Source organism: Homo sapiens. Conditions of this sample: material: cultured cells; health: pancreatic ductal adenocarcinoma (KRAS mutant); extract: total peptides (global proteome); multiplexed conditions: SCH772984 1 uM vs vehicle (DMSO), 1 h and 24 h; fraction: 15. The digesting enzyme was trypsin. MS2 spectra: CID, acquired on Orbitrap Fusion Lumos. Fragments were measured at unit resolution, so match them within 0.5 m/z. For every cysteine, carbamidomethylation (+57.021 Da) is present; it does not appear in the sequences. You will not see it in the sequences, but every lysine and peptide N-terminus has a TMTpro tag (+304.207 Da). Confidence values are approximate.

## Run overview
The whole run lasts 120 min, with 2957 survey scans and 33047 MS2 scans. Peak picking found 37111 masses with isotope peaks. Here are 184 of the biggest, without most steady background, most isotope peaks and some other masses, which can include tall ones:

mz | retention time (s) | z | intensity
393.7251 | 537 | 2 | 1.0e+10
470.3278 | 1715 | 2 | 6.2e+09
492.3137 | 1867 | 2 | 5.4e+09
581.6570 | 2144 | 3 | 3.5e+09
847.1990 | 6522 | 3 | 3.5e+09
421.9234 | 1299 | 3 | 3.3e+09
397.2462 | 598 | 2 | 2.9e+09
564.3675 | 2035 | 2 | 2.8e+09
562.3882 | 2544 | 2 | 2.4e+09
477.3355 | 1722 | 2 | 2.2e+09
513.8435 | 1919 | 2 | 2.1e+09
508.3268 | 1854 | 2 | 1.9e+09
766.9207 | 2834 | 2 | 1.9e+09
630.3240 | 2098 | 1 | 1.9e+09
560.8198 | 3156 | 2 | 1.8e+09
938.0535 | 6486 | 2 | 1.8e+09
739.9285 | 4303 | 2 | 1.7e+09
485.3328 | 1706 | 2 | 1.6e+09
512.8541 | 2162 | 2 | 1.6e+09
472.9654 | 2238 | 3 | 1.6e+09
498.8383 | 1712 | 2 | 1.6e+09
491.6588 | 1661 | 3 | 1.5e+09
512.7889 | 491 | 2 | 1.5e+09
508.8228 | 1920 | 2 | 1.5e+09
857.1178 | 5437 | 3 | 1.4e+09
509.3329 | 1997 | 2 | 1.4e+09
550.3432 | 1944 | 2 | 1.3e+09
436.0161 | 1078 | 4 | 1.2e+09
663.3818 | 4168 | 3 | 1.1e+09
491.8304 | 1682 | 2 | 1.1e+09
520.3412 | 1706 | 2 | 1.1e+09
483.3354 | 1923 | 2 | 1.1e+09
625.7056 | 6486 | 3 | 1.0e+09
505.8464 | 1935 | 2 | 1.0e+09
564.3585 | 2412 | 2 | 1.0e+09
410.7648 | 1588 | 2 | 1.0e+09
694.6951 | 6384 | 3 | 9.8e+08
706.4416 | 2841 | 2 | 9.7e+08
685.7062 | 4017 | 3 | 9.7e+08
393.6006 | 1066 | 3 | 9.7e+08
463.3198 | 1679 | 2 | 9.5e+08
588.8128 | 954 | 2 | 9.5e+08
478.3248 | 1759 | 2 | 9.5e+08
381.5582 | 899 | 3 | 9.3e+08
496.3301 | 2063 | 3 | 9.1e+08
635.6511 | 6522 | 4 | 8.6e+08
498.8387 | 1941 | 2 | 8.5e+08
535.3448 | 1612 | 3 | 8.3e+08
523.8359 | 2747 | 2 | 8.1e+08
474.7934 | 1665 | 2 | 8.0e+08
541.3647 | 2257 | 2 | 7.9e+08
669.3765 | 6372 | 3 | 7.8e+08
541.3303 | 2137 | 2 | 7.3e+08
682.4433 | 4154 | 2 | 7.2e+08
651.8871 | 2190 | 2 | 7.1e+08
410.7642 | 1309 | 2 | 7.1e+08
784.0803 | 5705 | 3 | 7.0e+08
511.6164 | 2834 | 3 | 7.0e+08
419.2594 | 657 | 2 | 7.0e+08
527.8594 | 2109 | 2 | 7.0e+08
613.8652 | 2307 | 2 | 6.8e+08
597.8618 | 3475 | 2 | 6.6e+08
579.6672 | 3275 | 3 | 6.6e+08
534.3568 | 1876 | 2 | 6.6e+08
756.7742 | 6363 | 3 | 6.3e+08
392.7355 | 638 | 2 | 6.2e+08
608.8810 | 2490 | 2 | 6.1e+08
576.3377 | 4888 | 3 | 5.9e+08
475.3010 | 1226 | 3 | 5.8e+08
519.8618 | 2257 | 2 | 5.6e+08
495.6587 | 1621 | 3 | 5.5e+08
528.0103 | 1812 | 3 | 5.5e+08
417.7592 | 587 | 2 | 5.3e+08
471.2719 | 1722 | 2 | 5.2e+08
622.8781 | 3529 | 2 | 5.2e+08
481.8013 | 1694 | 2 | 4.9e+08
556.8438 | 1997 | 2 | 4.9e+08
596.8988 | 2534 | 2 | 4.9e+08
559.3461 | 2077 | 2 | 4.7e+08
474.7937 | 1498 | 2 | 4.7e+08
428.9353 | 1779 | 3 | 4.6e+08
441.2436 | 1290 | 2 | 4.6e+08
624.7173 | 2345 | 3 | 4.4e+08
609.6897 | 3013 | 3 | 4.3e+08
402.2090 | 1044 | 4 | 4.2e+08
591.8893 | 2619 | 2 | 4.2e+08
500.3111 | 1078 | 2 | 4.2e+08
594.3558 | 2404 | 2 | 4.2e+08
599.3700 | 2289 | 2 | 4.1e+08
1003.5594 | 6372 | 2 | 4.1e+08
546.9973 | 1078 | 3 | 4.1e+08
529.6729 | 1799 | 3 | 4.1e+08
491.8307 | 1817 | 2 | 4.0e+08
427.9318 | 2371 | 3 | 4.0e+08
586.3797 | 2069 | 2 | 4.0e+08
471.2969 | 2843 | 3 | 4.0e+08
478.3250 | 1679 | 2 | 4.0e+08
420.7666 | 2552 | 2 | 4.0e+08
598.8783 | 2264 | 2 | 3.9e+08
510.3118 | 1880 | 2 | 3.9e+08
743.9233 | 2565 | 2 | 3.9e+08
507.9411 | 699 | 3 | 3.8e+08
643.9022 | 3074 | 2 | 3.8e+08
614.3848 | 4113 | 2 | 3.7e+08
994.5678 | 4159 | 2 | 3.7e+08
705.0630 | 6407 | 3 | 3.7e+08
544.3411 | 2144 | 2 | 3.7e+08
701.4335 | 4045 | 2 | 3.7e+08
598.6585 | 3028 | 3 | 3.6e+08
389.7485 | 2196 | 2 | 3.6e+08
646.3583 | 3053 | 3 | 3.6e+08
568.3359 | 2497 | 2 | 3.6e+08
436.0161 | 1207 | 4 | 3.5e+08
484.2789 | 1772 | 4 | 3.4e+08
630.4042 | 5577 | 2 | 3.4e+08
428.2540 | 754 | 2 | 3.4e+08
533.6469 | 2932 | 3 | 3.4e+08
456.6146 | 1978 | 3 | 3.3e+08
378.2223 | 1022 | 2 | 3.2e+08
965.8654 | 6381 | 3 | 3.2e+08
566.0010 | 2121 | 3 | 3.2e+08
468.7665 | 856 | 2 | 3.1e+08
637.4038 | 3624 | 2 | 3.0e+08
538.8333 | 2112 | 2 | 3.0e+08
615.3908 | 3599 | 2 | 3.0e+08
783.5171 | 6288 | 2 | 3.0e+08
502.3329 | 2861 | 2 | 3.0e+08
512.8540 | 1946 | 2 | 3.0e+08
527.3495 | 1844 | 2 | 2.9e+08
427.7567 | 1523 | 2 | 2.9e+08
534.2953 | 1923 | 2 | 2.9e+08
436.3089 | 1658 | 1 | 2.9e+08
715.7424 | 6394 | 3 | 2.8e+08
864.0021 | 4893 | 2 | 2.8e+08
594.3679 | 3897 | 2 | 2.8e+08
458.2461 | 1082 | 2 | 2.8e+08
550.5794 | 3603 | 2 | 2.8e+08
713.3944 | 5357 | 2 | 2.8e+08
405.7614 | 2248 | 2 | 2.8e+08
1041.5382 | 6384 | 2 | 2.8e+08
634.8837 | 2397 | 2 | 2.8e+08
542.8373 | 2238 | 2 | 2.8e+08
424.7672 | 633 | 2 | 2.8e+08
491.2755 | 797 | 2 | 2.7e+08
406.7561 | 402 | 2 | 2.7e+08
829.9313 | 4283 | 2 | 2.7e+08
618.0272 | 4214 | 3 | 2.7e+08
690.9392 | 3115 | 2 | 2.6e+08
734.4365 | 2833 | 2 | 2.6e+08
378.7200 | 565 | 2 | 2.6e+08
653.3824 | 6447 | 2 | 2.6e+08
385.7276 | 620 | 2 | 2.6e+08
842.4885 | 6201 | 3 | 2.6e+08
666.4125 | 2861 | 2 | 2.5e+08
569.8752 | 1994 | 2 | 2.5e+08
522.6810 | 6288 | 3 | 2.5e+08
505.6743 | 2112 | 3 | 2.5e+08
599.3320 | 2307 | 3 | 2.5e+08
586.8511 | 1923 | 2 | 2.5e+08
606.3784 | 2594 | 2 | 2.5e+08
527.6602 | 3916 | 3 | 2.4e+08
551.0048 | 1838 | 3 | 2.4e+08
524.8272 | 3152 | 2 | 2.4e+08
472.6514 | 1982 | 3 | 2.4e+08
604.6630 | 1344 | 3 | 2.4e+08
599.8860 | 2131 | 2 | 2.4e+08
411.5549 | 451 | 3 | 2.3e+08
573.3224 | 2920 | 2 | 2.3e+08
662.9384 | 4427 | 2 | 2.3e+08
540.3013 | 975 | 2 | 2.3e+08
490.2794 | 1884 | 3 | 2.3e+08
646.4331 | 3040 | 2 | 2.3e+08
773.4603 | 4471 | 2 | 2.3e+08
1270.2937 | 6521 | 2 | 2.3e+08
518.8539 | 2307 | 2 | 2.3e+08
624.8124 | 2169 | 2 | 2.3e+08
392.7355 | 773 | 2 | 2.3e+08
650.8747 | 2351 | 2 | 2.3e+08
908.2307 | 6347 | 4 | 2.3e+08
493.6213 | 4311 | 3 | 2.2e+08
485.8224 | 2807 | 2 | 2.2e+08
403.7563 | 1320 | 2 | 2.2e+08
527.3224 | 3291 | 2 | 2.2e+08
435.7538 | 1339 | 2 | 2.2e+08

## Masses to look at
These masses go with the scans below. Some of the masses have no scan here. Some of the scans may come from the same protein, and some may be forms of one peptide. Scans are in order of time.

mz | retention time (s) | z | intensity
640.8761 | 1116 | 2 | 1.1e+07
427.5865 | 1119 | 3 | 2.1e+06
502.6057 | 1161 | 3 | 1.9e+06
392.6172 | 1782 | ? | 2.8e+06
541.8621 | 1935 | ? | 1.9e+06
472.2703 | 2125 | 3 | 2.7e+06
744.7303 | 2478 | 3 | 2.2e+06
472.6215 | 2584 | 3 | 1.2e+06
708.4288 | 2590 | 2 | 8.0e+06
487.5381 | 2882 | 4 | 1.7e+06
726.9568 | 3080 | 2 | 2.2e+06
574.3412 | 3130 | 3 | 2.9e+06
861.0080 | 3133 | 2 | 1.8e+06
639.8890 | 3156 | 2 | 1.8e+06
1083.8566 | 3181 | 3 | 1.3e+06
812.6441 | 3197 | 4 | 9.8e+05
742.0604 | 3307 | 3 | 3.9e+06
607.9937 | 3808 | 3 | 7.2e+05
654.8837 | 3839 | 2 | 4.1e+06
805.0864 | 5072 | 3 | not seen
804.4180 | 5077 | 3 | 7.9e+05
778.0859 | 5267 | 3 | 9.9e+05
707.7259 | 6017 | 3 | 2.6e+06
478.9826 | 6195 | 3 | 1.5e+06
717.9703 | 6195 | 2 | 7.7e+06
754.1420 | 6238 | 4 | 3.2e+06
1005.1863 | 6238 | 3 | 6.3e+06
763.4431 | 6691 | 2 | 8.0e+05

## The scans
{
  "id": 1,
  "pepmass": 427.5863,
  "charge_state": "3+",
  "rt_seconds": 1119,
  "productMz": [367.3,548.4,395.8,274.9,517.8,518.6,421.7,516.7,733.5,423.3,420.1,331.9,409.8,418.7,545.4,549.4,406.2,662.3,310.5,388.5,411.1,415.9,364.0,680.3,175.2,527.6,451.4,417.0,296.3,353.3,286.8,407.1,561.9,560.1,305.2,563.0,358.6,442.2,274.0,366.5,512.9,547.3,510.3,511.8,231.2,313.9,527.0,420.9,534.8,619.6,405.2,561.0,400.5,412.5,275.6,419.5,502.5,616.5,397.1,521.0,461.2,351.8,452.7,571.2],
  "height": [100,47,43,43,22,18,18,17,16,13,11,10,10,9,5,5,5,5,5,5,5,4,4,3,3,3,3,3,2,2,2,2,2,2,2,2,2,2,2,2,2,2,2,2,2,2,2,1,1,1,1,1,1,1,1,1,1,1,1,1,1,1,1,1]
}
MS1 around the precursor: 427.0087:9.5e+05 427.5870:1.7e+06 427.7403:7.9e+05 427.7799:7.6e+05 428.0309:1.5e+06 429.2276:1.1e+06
Proposed peptide: EAGGNPK
Posterior probability: 90%
Competing matches: none close
Assignments:
- y1, 451.4
- y2, 548.4
- y2²⁺, 274.9
- y3, 662.3
- y3²⁺, 331.9
- b4²⁺, 310.5
- b5, 733.5
- b5²⁺, 367.3
- a1, 406.2
- precursor-H2O³⁺, 421.7
- y2+i, 549.4

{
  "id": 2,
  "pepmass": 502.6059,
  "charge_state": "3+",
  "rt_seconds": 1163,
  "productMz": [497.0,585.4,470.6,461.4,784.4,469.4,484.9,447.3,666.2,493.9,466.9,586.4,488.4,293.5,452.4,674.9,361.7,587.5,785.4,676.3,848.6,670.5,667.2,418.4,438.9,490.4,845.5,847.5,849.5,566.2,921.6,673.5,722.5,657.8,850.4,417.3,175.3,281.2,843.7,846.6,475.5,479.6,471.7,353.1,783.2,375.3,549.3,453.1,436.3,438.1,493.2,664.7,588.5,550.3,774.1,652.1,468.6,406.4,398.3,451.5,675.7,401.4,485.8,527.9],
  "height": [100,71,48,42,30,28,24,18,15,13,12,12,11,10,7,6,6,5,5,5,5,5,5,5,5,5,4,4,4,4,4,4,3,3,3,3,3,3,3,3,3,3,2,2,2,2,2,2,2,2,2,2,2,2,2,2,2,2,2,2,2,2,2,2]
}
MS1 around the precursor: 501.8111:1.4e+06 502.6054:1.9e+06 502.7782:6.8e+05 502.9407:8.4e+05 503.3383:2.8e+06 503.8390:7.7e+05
Proposed peptide: TTYNHPLAER
Posterior probability: 99%
Competing matches: none close
Assignments:
- y1, 175.3
- y3, 375.3
- y4, 488.4
- y5, 585.4
- y5²⁺, 293.5
- y6, 722.5
- b3, 670.5
- b4, 784.4
- b5, 921.6
- b5²⁺, 461.4
- b9²⁺, 666.2
- precursor-H2O³⁺, 497.0
- y5+i, 586.4
- b4+i, 785.4

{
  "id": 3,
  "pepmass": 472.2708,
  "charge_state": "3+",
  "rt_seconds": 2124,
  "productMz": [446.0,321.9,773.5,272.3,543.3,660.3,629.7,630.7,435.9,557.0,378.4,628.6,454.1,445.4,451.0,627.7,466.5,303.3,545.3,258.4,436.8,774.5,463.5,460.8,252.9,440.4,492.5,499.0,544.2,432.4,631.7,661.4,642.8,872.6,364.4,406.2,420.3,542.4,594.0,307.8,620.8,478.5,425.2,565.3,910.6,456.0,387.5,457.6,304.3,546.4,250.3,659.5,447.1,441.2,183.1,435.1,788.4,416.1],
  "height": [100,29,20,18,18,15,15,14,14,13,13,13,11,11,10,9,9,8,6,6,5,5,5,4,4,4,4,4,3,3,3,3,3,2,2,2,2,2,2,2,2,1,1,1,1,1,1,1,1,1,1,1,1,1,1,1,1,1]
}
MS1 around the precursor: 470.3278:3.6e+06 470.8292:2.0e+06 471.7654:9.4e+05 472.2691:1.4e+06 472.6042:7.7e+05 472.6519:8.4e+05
Proposed peptide: THVLDIEQR
Posterior probability: 99%
Competing matches: none close
Assignments:
- y2, 303.3
- y3, 432.4
- y4, 545.3
- y5, 660.3
- y6, 773.5
- y7, 872.6
- b1, 406.2
- b2, 543.3
- b2²⁺, 272.3
- b5²⁺, 435.9
- b6²⁺, 492.5
- b7²⁺, 557.0
- b3²⁺ or y5-H2O²⁺, 321.9
- precursor-H2O³⁺, 466.5
- b2+i, 544.2
- y4+i, 546.4
- y5+i, 661.4
- y6+i, 774.5

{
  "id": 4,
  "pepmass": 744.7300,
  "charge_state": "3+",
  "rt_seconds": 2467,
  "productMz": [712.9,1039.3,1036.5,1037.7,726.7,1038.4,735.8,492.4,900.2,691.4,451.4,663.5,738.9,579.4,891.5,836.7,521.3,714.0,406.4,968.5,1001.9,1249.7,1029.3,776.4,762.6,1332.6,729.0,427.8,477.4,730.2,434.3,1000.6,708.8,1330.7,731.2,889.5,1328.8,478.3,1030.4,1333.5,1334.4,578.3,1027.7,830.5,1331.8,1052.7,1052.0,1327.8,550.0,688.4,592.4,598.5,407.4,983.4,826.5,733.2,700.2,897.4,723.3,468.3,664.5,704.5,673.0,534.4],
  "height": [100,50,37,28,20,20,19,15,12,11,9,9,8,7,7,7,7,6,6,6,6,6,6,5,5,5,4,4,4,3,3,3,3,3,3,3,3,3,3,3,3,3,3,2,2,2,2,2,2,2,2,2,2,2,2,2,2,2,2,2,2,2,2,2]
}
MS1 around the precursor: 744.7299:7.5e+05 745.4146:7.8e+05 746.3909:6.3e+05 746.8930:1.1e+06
Proposed peptide: ETQIITGSDESCRK
Posterior probability: 99%
Competing matches: none close
Assignments:
- y1, 451.4
- y4²⁺, 427.8
- y5²⁺, 492.4
- y6²⁺, 550.0
- y10²⁺, 729.0
- y13²⁺, 900.2
- b3, 663.5
- b5, 889.5
- b9, 1249.7
- a1, 406.4
- b3+i, 664.5

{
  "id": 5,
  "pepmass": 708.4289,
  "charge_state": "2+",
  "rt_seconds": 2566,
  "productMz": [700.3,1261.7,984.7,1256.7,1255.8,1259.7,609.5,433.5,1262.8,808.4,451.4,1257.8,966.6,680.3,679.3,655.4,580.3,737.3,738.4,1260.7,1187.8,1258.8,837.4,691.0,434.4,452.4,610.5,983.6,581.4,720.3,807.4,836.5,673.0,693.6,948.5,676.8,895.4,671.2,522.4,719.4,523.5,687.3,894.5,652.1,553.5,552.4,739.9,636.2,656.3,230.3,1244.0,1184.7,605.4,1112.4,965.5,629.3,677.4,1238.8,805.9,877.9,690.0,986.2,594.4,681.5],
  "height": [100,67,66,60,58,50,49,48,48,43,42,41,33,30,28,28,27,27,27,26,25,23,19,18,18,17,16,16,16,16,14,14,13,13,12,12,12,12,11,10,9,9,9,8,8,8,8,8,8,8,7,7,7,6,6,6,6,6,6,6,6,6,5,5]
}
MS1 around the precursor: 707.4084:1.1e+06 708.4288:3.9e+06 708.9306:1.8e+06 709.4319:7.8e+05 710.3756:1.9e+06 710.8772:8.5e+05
Proposed peptide: QFVQSAK
Posterior probability: 99%
Competing matches: none close
Assignments:
- y1, 451.4
- y2, 522.4
- y3, 609.5
- y4, 737.3
- y5, 836.5
- y6, 983.6
- b2, 580.3
- b3, 679.3
- b4, 807.4
- b5, 894.5
- y4-H2O, 719.4
- b6-NH3, 948.5
- a2, 552.4
- b1 or y1-H2O, 433.5
- precursor-NH3²⁺, 700.3
- y1+i, 452.4
- y3+i, 610.5

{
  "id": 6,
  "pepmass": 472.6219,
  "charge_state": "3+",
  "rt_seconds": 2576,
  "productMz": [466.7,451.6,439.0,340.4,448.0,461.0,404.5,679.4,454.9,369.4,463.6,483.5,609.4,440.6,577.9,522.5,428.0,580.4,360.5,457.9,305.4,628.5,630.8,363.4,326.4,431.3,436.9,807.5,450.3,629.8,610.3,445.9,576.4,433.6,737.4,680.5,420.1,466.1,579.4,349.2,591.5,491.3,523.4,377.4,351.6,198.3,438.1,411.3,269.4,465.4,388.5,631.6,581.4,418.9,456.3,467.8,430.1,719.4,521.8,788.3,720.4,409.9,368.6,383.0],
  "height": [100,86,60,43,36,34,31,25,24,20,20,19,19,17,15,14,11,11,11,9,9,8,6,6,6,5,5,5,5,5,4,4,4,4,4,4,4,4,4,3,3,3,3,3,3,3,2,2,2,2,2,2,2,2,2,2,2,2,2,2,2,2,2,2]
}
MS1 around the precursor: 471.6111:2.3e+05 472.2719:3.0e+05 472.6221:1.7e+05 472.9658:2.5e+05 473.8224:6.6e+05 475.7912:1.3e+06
Same neutral mass as scan 5, in a different charge state and at about the same time. The peaks in common include scan 5's b2, b3, b4, y2, y3 and y4.
Proposed peptide: QFVQSAK
Posterior probability: 99%
Competing matches: none close
Assignments:
- y2, 522.5
- y3, 609.4
- y3²⁺, 305.4
- y4, 737.4
- y4²⁺, 369.4
- b2, 580.4
- b3, 679.4
- b3²⁺, 340.4
- b4, 807.5
- b4²⁺, 404.5
- b5²⁺, 448.0
- b5-H2O²⁺, 439.0
- b6²⁺ or y6-H2O²⁺, 483.5
- precursor-H2O³⁺, 466.7
- y2+i, 523.4
- b2+i, 581.4
- y3+i, 610.3
- b3+i, 680.5

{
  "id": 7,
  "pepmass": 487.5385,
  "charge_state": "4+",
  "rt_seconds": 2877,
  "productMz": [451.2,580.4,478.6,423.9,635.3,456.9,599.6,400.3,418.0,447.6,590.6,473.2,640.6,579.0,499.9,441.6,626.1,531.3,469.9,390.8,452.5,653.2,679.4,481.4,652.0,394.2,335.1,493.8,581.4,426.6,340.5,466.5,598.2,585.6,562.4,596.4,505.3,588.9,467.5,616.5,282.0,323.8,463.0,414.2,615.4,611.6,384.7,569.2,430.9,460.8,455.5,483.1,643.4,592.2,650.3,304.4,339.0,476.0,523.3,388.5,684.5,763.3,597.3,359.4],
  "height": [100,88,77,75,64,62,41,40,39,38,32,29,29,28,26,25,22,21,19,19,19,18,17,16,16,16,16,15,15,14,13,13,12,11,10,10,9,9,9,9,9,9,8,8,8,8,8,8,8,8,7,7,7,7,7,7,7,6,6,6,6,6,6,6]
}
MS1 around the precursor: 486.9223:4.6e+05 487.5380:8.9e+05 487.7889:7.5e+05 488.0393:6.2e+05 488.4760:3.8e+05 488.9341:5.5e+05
Proposed peptide: LLHTQYHAVEK
Posterior probability: 95%
Competing matches: none close
Assignments:
- y1, 451.2
- y2, 580.4
- y3, 679.4
- b2, 531.3
- b7²⁺, 599.6
- b8²⁺, 635.3
- b8³⁺, 423.9
- b9²⁺, 684.5
- b9³⁺, 456.9
- b3-H2O, 650.3
- y2+i, 581.4

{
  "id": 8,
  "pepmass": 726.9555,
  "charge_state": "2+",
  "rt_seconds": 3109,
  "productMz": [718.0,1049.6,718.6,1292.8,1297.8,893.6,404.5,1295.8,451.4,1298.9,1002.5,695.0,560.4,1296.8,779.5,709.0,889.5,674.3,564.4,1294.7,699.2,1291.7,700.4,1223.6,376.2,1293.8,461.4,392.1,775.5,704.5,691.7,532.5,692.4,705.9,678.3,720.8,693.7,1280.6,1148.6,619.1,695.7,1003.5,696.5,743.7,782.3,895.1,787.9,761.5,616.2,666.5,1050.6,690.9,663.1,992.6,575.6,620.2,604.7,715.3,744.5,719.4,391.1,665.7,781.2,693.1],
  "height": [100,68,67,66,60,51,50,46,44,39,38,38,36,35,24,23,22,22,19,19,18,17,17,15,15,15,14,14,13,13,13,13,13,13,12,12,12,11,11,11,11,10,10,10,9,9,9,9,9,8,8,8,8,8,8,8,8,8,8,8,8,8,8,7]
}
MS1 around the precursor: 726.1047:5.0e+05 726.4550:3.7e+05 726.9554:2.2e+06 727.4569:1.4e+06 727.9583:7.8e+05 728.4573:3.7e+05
Proposed peptide: VGVNTNLK
Posterior probability: 99%
Competing matches: none close
Assignments:
- y1, 451.4
- y2, 564.4
- y3, 678.3
- y4, 779.5
- y5, 893.6
- y6, 992.6
- y7, 1049.6
- b1, 404.5
- b2, 461.4
- b3, 560.4
- b4, 674.3
- b5, 775.5
- b6, 889.5
- b7, 1002.5
- a1, 376.2
- a3, 532.5
- precursor-H2O²⁺, 718.0
- b7+i, 1003.5
- y7+i, 1050.6

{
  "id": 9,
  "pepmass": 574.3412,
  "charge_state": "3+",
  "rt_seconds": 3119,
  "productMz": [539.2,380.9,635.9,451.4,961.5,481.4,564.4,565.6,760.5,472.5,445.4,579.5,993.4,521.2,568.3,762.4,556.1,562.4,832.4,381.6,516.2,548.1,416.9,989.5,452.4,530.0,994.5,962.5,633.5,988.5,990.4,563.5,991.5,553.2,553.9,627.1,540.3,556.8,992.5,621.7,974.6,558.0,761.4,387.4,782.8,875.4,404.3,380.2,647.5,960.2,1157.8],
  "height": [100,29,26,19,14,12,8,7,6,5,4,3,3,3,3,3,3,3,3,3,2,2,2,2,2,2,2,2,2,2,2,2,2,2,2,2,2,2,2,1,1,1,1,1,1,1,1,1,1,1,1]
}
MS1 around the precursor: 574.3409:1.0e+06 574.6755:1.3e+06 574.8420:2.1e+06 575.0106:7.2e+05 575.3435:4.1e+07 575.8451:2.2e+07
Proposed peptide: VENGQEPVIK
Posterior probability: 99%
Competing matches: none close
Assignments:
- y1, 451.4
- y2, 564.4
- y4, 760.5
- y4²⁺, 380.9
- y5²⁺, 445.4
- b5, 832.4
- b5²⁺, 416.9
- b6, 961.5
- b6²⁺, 481.4
- b7²⁺, 530.0
- b8²⁺, 579.5
- b9²⁺, 635.9
- precursor-H2O³⁺, 568.3
- y1+i, 452.4
- y4+i, 761.4
- b6+i, 962.5

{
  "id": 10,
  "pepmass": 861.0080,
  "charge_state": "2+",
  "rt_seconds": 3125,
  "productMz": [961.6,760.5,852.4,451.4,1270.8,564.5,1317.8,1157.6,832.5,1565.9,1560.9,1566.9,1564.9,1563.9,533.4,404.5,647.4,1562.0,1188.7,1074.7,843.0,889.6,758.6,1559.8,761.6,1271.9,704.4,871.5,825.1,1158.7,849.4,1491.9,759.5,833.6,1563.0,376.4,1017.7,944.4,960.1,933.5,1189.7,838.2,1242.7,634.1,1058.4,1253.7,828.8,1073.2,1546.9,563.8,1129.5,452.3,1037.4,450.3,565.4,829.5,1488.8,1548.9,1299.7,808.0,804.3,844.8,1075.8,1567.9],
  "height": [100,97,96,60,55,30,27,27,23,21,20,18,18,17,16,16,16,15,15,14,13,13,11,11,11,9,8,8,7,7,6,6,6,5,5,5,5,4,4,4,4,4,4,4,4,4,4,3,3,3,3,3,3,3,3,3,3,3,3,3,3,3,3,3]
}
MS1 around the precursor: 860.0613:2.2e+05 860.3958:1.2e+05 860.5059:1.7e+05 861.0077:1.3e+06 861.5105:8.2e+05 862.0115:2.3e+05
The same neutral mass as scan 9, at another charge and at about the same time. Shared peaks include that scan's b5, b6, y1, y2 and y4.
Proposed peptide: VENGQEPVIK
Posterior probability: 99%
Competing matches: none close
Assignments:
- y1, 451.4
- y2, 564.5
- y4, 760.5
- y5, 889.6
- y6, 1017.7
- y7, 1074.7
- y8, 1188.7
- y9, 1317.8
- b1, 404.5
- b2, 533.4
- b3, 647.4
- b4, 704.4
- b5, 832.5
- b6, 961.6
- b8, 1157.6
- b9, 1270.8
- y5-H2O, 871.5
- y9-H2O, 1299.7
- b9-NH3, 1253.7
- a1, 376.4
- a6, 933.5
- a9, 1242.7
- precursor-H2O²⁺, 852.4
- y1+i, 452.3
- y2+i, 565.4
- y4+i, 761.6
- b5+i, 833.6
- y7+i, 1075.8
- b8+i, 1158.7
- y8+i, 1189.7
- b9+i, 1271.9

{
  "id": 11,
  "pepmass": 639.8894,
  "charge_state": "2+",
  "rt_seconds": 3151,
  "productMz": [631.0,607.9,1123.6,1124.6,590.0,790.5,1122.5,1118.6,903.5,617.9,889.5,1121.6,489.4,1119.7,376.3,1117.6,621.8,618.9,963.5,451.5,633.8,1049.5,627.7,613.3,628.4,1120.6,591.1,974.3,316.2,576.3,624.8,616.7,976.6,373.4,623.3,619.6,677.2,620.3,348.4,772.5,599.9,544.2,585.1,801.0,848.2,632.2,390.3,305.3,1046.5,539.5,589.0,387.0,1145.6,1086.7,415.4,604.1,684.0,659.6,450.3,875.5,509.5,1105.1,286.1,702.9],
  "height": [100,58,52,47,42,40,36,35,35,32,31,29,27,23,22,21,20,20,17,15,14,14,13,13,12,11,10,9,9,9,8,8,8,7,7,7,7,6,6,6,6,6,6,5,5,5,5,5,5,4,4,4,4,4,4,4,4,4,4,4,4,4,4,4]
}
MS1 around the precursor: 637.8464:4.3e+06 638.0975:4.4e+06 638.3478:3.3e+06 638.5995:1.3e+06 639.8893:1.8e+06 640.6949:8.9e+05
Proposed peptide: ALSTIVSQR
Posterior probability: 99%
Competing matches: none close
Assignments:
- y3, 390.3
- y7, 790.5
- y8, 903.5
- b1, 376.3
- b3, 576.3
- b6, 889.5
- b7, 976.6
- b8-H2O, 1086.7
- a1, 348.4
- b2 or y4, 489.4
- precursor-H2O²⁺, 631.0

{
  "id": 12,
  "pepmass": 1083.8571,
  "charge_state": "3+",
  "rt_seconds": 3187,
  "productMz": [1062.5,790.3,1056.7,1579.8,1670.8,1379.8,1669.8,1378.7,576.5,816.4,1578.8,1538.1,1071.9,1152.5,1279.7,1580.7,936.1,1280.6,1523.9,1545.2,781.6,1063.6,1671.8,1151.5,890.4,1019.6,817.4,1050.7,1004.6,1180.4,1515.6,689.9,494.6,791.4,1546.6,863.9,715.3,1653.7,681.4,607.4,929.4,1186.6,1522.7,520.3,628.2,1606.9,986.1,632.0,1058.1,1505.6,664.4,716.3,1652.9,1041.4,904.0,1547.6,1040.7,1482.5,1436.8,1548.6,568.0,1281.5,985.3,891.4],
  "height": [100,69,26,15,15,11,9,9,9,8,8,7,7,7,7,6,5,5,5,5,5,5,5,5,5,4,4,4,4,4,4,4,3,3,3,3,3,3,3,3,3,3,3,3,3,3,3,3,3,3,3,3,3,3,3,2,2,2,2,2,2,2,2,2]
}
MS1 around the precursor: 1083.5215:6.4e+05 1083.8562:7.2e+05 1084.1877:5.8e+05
Proposed peptide: SGASGPENFQVGSM(ox)PPAQQQ(deam)ITSGQMHR isolated at M+1
Posterior probability: 65%
Competing matches: SGASGPENFQVGSM(ox)PPAQQ(deam)QITSGQMHR isolated at M+1 - 15%; none of these - 20%
Assignments for the first candidate:
- y5, 628.2
- y6, 715.3
- y7, 816.4
- y8, 929.4
- y10, 1186.6
- y14, 1579.8
- y14²⁺, 790.3
- y15²⁺, 863.9
- y17²⁺, 936.1
- b3, 520.3
- b4, 607.4
- b5, 664.4
- b7, 890.4
- b8, 1004.6
- b10, 1279.7
- b11, 1378.7
- b13, 1522.7
- b14, 1669.8
- y15³⁺ or b9²⁺, 576.5
- y7+i, 817.4
- b7+i, 891.4
- b10+i, 1280.6
- y14+i, 1580.7

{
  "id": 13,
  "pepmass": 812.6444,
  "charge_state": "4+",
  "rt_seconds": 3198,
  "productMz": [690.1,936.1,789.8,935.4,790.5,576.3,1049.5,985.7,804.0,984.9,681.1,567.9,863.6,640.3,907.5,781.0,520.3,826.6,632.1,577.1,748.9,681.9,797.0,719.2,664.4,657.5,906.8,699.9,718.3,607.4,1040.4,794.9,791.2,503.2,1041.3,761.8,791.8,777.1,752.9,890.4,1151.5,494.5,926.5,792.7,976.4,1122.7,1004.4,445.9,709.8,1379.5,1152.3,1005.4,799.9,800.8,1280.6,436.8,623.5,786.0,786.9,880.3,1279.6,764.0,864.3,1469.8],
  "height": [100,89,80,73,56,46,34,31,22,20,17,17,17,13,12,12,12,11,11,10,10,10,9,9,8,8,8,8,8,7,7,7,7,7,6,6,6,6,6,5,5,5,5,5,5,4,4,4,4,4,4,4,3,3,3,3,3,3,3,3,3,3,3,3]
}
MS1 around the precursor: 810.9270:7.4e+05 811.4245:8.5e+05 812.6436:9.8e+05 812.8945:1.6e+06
Proposed peptide: SGASGPENFQVGSM(ox)PPAQQQITSGQMHR
Posterior probability: 98%
Competing matches: none close
Assignments:
- y14²⁺, 789.8
- y15²⁺, 863.6
- y16²⁺, 906.8
- y17²⁺, 935.4
- y18²⁺, 984.9
- y19²⁺, 1049.5
- y20²⁺, 1122.7
- y20³⁺, 748.9
- b3, 520.3
- b4, 607.4
- b5, 664.4
- b7, 890.4
- b8, 1004.4
- b9, 1151.5
- b10, 1279.6
- b10²⁺, 640.3
- b11²⁺, 690.1
- b14-H2O²⁺, 826.6
- y15³⁺ or b9²⁺, 576.3
- y11²⁺ or y18³⁺, 657.5
- y14-H2O²⁺ or y21-H2O³⁺, 781.0
- b9+i, 1152.3

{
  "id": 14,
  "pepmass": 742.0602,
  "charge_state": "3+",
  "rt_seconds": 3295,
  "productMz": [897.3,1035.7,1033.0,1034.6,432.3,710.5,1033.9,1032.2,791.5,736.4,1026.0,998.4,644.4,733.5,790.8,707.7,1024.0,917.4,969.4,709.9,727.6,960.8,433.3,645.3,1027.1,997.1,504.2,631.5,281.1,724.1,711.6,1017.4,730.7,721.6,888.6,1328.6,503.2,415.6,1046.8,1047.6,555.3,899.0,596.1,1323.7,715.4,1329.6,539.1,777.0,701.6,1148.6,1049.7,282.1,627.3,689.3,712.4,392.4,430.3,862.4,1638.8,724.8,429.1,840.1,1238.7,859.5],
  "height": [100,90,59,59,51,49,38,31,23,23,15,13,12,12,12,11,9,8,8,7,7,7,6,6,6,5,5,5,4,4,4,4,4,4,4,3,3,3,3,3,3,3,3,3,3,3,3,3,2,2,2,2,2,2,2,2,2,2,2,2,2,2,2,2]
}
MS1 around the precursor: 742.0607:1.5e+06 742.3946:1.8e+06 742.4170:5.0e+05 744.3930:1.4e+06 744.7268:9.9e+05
Proposed peptide: SYCFTANKPDGSIR
Posterior probability: 99%
Competing matches: none close
Assignments:
- y4, 432.3
- y6, 644.4
- y7²⁺, 539.1
- y8²⁺, 596.1
- y9²⁺, 631.5
- y13²⁺, 917.4
- b1, 392.4
- b2, 555.3
- b3, 715.4
- b4, 862.4
- b6, 1034.6
- b7, 1148.6
- b8²⁺, 790.8
- b10²⁺, 897.3
- b12²⁺, 969.4
- b13²⁺, 1026.0
- y6-NH3, 627.3
- precursor-H2O³⁺, 736.4
- y4+i, 433.3
- y6+i, 645.3

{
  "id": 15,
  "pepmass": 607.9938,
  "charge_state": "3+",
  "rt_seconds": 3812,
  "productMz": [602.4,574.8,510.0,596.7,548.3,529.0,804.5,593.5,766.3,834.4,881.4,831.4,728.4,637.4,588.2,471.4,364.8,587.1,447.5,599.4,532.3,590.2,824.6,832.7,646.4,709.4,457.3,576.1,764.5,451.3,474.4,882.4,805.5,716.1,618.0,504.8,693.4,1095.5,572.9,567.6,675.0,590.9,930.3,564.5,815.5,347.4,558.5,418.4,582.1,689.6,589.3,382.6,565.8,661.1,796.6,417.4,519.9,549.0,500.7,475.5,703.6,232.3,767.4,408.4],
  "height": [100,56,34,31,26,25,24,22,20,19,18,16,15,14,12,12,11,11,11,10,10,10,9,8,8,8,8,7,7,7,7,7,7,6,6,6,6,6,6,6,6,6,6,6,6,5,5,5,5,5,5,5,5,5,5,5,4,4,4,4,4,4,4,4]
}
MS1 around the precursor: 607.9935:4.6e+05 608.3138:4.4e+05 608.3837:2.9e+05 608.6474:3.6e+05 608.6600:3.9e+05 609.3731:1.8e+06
Proposed peptide: IGITN(deam)HDEYSLVR
Posterior probability: 99%
Competing matches: none close
Assignments:
- y4, 474.4
- y5, 637.4
- y7, 881.4
- y8²⁺, 510.0
- y10²⁺, 618.0
- b1, 418.4
- b3, 588.2
- b4, 689.6
- b5, 804.5
- b6²⁺, 471.4
- b7²⁺, 529.0
- b8²⁺, 593.5
- b12²⁺, 824.6
- precursor-H2O³⁺, 602.4
- b3+i, 589.3
- b5+i, 805.5
- y7+i, 882.4

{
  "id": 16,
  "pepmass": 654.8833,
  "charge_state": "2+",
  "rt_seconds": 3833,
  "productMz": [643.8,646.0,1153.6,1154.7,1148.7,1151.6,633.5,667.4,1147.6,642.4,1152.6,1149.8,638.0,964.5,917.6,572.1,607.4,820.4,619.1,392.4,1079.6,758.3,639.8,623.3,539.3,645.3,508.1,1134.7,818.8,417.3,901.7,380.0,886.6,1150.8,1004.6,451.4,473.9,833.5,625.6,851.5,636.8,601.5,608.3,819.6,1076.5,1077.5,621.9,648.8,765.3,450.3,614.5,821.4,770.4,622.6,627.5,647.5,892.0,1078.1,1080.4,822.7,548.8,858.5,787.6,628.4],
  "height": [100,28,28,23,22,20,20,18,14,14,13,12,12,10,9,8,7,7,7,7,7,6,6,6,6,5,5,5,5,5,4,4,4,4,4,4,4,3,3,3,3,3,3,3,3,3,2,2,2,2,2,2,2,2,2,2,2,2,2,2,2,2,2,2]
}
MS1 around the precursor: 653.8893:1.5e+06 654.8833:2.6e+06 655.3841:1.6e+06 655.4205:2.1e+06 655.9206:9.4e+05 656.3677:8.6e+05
Proposed peptide: SFQPSLLGR
Posterior probability: 99%
Competing matches: none close
Assignments:
- y6, 642.4
- y7, 770.4
- y8, 917.6
- b1, 392.4
- b2, 539.3
- b3, 667.4
- b5, 851.5
- b6, 964.5
- b8, 1134.7
- b5-H2O, 833.5
- precursor-H2O²⁺, 646.0

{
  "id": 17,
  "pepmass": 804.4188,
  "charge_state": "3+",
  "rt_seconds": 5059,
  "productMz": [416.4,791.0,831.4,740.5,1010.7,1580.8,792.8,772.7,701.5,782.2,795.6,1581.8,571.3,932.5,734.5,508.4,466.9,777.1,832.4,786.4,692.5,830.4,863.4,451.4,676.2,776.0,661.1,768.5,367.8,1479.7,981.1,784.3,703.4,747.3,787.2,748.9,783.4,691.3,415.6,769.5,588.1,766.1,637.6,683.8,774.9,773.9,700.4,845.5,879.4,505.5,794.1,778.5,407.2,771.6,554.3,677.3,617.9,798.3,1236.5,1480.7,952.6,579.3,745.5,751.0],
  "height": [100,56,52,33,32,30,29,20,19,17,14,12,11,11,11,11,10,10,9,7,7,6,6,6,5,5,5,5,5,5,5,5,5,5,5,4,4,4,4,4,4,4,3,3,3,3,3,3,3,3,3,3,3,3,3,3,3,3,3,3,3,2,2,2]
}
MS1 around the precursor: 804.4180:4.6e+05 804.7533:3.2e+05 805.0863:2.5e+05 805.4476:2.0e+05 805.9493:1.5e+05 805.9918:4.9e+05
Proposed peptide: GVELCFPENETPPEGK
Posterior probability: 99%
Competing matches: none close
Assignments:
- y1, 451.4
- y2, 508.4
- y3, 637.6
- y4, 734.5
- y4²⁺, 367.8
- y5, 831.4
- y5²⁺, 416.4
- y6, 932.5
- y6²⁺, 466.9
- y10²⁺, 701.5
- y11²⁺, 774.9
- b4, 703.4
- b5, 863.4
- b6, 1010.7
- b8, 1236.5
- b10, 1479.7
- b10²⁺, 740.5
- b11, 1580.8
- b11²⁺, 791.0
- b14²⁺, 952.6
- b15²⁺, 981.1
- b5-H2O, 845.5
- b11-H2O²⁺, 782.2
- y5+i, 832.4
- b10+i, 1480.7
- b11+i, 1581.8

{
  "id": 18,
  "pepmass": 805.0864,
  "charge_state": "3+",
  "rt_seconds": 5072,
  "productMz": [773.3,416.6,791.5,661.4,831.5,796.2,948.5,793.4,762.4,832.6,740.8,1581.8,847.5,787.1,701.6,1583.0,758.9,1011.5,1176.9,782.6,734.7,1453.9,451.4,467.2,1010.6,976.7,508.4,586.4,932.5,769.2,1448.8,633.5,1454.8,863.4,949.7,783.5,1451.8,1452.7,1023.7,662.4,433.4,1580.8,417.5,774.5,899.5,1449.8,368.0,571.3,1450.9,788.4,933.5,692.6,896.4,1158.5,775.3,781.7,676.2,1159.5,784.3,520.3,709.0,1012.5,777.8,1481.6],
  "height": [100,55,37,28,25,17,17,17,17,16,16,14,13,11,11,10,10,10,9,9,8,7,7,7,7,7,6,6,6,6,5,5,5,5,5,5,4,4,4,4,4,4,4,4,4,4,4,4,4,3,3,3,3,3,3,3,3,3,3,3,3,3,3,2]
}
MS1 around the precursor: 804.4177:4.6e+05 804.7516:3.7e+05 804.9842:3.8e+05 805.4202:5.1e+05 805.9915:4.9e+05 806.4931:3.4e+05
Proposed peptide: GVELCFPEN(deam)ETPPEGK isolated at M+1
Posterior probability: 50%
Competing matches: GVELCFPENETPPEGK isolated at M+2 - 35%; none of these - 15%
Either deamidation, or the instrument picked a heavier isotope.
Assignments for the first candidate:
- y1, 451.4
- y2, 508.4
- y4, 734.7
- y5, 831.5
- y5²⁺, 416.6
- y6, 932.5
- y14²⁺, 976.7
- b5, 863.4
- b6, 1010.6
- b10²⁺, 740.8
- b11, 1581.8
- b11²⁺, 791.5
- b11-H2O²⁺, 782.6
- y5+i, 832.6
- y6+i, 933.5
- b11+i, 1583.0

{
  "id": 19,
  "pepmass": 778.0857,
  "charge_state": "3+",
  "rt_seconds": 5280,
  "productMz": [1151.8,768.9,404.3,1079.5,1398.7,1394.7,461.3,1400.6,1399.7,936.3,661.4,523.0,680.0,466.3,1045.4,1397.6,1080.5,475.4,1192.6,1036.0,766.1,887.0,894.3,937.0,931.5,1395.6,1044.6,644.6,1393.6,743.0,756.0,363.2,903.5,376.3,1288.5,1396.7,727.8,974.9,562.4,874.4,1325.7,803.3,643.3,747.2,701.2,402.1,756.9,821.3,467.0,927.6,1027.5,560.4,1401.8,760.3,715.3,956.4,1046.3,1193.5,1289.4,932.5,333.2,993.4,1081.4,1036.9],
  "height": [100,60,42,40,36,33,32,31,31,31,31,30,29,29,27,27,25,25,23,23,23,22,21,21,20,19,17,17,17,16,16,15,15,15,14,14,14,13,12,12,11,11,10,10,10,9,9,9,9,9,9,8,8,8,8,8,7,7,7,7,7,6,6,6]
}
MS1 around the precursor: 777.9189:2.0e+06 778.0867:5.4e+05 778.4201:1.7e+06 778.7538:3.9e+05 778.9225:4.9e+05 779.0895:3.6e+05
Proposed peptide: LNEAAAGLN(deam)QAATELVQASR
Posterior probability: 70%
Competing matches: LNEAAAGLNQ(deam)AATELVQASR - 25%
These differ only in where the modification sits.
Assignments for the first candidate:
- y3, 333.2
- y4, 461.3
- y5, 560.4
- y8, 903.5
- y12, 1288.5
- y13²⁺, 701.2
- b3, 661.4
- b5, 803.3
- b6, 874.4
- b7, 931.5
- b8, 1044.6
- b10²⁺, 644.6
- b11²⁺, 680.0
- b13²⁺, 766.1
- b15²⁺, 887.0
- b16²⁺, 936.3
- b18²⁺, 1036.0
- b19²⁺, 1079.5
- y9-H2O, 956.4
- b3-H2O, 643.3
- b16-H2O²⁺, 927.6
- b8²⁺ or y10²⁺, 523.0
- b7+i, 932.5
- y12+i, 1289.4

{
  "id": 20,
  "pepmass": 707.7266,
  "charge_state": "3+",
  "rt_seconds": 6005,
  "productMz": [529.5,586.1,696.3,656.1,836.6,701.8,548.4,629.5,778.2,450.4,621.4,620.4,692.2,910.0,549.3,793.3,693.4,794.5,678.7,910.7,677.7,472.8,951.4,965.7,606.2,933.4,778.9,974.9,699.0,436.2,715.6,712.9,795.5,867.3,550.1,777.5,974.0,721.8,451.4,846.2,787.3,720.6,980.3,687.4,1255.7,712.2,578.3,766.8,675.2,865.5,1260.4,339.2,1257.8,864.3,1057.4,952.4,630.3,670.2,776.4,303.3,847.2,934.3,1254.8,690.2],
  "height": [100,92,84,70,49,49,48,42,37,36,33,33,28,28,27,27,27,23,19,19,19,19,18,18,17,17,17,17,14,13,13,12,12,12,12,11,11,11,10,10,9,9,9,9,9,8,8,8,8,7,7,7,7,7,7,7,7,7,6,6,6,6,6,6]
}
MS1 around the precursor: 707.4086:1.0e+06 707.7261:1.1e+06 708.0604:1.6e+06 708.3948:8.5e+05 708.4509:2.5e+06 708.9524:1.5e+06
Proposed peptide: SDVPIQLLSATNQFQR
Posterior probability: 99%
Competing matches: none close
Assignments:
- y2, 303.3
- y3, 450.4
- y5, 692.2
- y6, 793.3
- y7, 864.3
- y8, 951.4
- y15²⁺, 865.5
- b3, 606.2
- b7, 1057.4
- b7²⁺, 529.5
- b8²⁺, 586.1
- b9, 1257.8
- b9²⁺, 629.5
- b11²⁺, 715.6
- b13²⁺, 836.6
- b14²⁺, 910.0
- b15²⁺, 974.0
- y6-NH3, 776.4
- b9-H2O²⁺, 620.4
- b10-H2O²⁺, 656.1
- precursor-H2O³⁺, 701.8
- y3+i, 451.4
- y8+i, 952.4

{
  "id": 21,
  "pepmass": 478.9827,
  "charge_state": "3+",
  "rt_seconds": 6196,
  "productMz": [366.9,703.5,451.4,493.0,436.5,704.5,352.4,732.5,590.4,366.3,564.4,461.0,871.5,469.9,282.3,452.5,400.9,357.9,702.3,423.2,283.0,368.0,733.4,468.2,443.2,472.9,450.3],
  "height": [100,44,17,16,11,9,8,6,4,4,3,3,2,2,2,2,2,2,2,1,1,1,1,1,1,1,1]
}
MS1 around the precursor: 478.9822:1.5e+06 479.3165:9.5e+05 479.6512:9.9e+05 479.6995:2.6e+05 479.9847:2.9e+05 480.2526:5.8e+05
Proposed peptide: WVIPALK
Posterior probability: 99%
Competing matches: none close
Assignments:
- y1, 451.4
- y2, 564.4
- y4, 732.5
- y4²⁺, 366.9
- b2, 590.4
- b3, 703.5
- b3²⁺, 352.4
- b5, 871.5
- b5²⁺, 436.5
- b6²⁺, 493.0
- y1+i, 452.5
- b3+i, 704.5
- y4+i, 733.4

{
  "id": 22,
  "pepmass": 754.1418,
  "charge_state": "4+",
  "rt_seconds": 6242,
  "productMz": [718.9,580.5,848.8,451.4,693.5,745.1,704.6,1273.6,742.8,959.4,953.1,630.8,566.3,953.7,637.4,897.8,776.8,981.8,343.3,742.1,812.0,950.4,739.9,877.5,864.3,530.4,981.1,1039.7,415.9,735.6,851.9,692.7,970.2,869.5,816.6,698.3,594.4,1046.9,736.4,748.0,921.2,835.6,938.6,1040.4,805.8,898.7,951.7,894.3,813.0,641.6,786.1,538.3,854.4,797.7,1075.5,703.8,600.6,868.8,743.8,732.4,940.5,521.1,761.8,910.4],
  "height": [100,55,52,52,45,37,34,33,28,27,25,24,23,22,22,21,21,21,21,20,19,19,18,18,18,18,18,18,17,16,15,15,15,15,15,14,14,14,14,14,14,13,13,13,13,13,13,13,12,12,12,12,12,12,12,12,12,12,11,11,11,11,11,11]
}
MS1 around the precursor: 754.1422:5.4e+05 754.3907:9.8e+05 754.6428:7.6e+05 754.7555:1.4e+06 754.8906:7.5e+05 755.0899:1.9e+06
Proposed peptide: AQEACGPLEM(ox)DSALSVVQNLEK
Posterior probability: 90%
Competing matches: none close
Assignments:
- y1, 451.4
- y2, 580.5
- y3, 693.5
- y13²⁺, 877.5
- b14²⁺, 897.8
- b17²⁺, 1040.4
- b4 or b10²⁺, 704.6

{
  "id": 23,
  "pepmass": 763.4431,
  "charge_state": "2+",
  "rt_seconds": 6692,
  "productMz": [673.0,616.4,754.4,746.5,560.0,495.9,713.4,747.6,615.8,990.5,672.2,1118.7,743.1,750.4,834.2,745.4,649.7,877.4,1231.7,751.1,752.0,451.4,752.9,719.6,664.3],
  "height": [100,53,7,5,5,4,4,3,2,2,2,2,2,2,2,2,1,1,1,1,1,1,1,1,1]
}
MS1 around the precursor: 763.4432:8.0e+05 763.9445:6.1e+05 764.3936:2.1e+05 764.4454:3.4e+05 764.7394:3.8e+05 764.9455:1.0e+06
Proposed peptide: TLAESALQLLY
Posterior probability: 90%
Competing matches: none close
Assignments:
- b8, 1118.7
- b9, 1231.7
- precursor-H2O²⁺, 754.4

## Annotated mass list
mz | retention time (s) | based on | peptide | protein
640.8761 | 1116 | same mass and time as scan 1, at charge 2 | EAGGNPK | TLN1
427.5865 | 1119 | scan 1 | EAGGNPK | TLN1
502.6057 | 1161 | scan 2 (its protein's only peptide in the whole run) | TTYNHPLAER | CLEC16A (rests on one peptide)
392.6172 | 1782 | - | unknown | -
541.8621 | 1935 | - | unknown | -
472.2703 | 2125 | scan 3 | THVLDIEQR | ATR
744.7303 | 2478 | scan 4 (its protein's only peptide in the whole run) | ETQIITGSDESCRK | CLSPN (rests on one peptide)
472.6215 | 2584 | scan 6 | QFVQSAK | TLN1
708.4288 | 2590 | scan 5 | QFVQSAK | TLN1
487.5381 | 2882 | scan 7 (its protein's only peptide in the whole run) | LLHTQYHAVEK | CIAO3 (rests on one peptide)
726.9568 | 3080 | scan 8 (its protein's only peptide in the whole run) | VGVNTNLK | TCAF2 (rests on one peptide)
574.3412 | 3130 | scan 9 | VENGQEPVIK | ADAR
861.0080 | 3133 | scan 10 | VENGQEPVIK | ADAR
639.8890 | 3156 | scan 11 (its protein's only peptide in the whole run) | ALSTIVSQR | CENPW (rests on one peptide)
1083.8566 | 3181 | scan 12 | SGASGPENFQVGSM(ox)PPAQQQ(deam)ITSGQMHR isolated at M+1 (uncertain) | TLN1
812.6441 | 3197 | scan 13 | SGASGPENFQVGSM(ox)PPAQQQITSGQMHR | TLN1
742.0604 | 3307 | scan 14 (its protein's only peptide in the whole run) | SYCFTANKPDGSIR | ALG8 (rests on one peptide)
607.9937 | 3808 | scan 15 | IGITN(deam)HDEYSLVR | TLN1
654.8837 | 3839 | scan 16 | SFQPSLLGR | ADAR
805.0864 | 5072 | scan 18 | GVELCFPEN(deam)ETPPEGK isolated at M+1 (uncertain) | ATR
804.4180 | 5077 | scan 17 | GVELCFPENETPPEGK | ATR
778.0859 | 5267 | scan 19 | LNEAAAGLN(deam)QAATELVQASR (site uncertain) | TLN1
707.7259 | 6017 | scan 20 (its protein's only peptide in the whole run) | SDVPIQLLSATNQFQR | ARHGEF18 (rests on one peptide)
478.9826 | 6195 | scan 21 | WVIPALK | USP9X (or a close relative)
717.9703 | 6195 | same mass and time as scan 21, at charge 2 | WVIPALK | USP9X (or a close relative)
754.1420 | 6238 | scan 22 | AQEACGPLEM(ox)DSALSVVQNLEK | TLN1
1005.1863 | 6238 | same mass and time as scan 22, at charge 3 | AQEACGPLEM(ox)DSALSVVQNLEK | TLN1
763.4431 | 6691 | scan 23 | TLAESALQLLY | TLN1

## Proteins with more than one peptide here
- Scans 1, 5, 6, 12, 13, 15, 19, 22 and 23: 7 peptides of Talin-1 (TLN1, Q9Y490). These scans cover residues 119-131, 455-482, 1041-1062, 1242-1261, 1524-1530, 1767-1777 and 1781-1787 of its 2541 residues.
- Scans 3, 17 and 18: 2 peptides of Serine/threonine-protein kinase ATR (ATR, Q13535). These scans cover residues 1979-1994 and 2590-2598 of its 2644 residues.
- Scans 9, 10 and 16: 2 peptides of Double-stranded RNA-specific adenosine deaminase (ADAR, P55265). These scans cover residues 409-418 and 858-866 of its 1226 residues.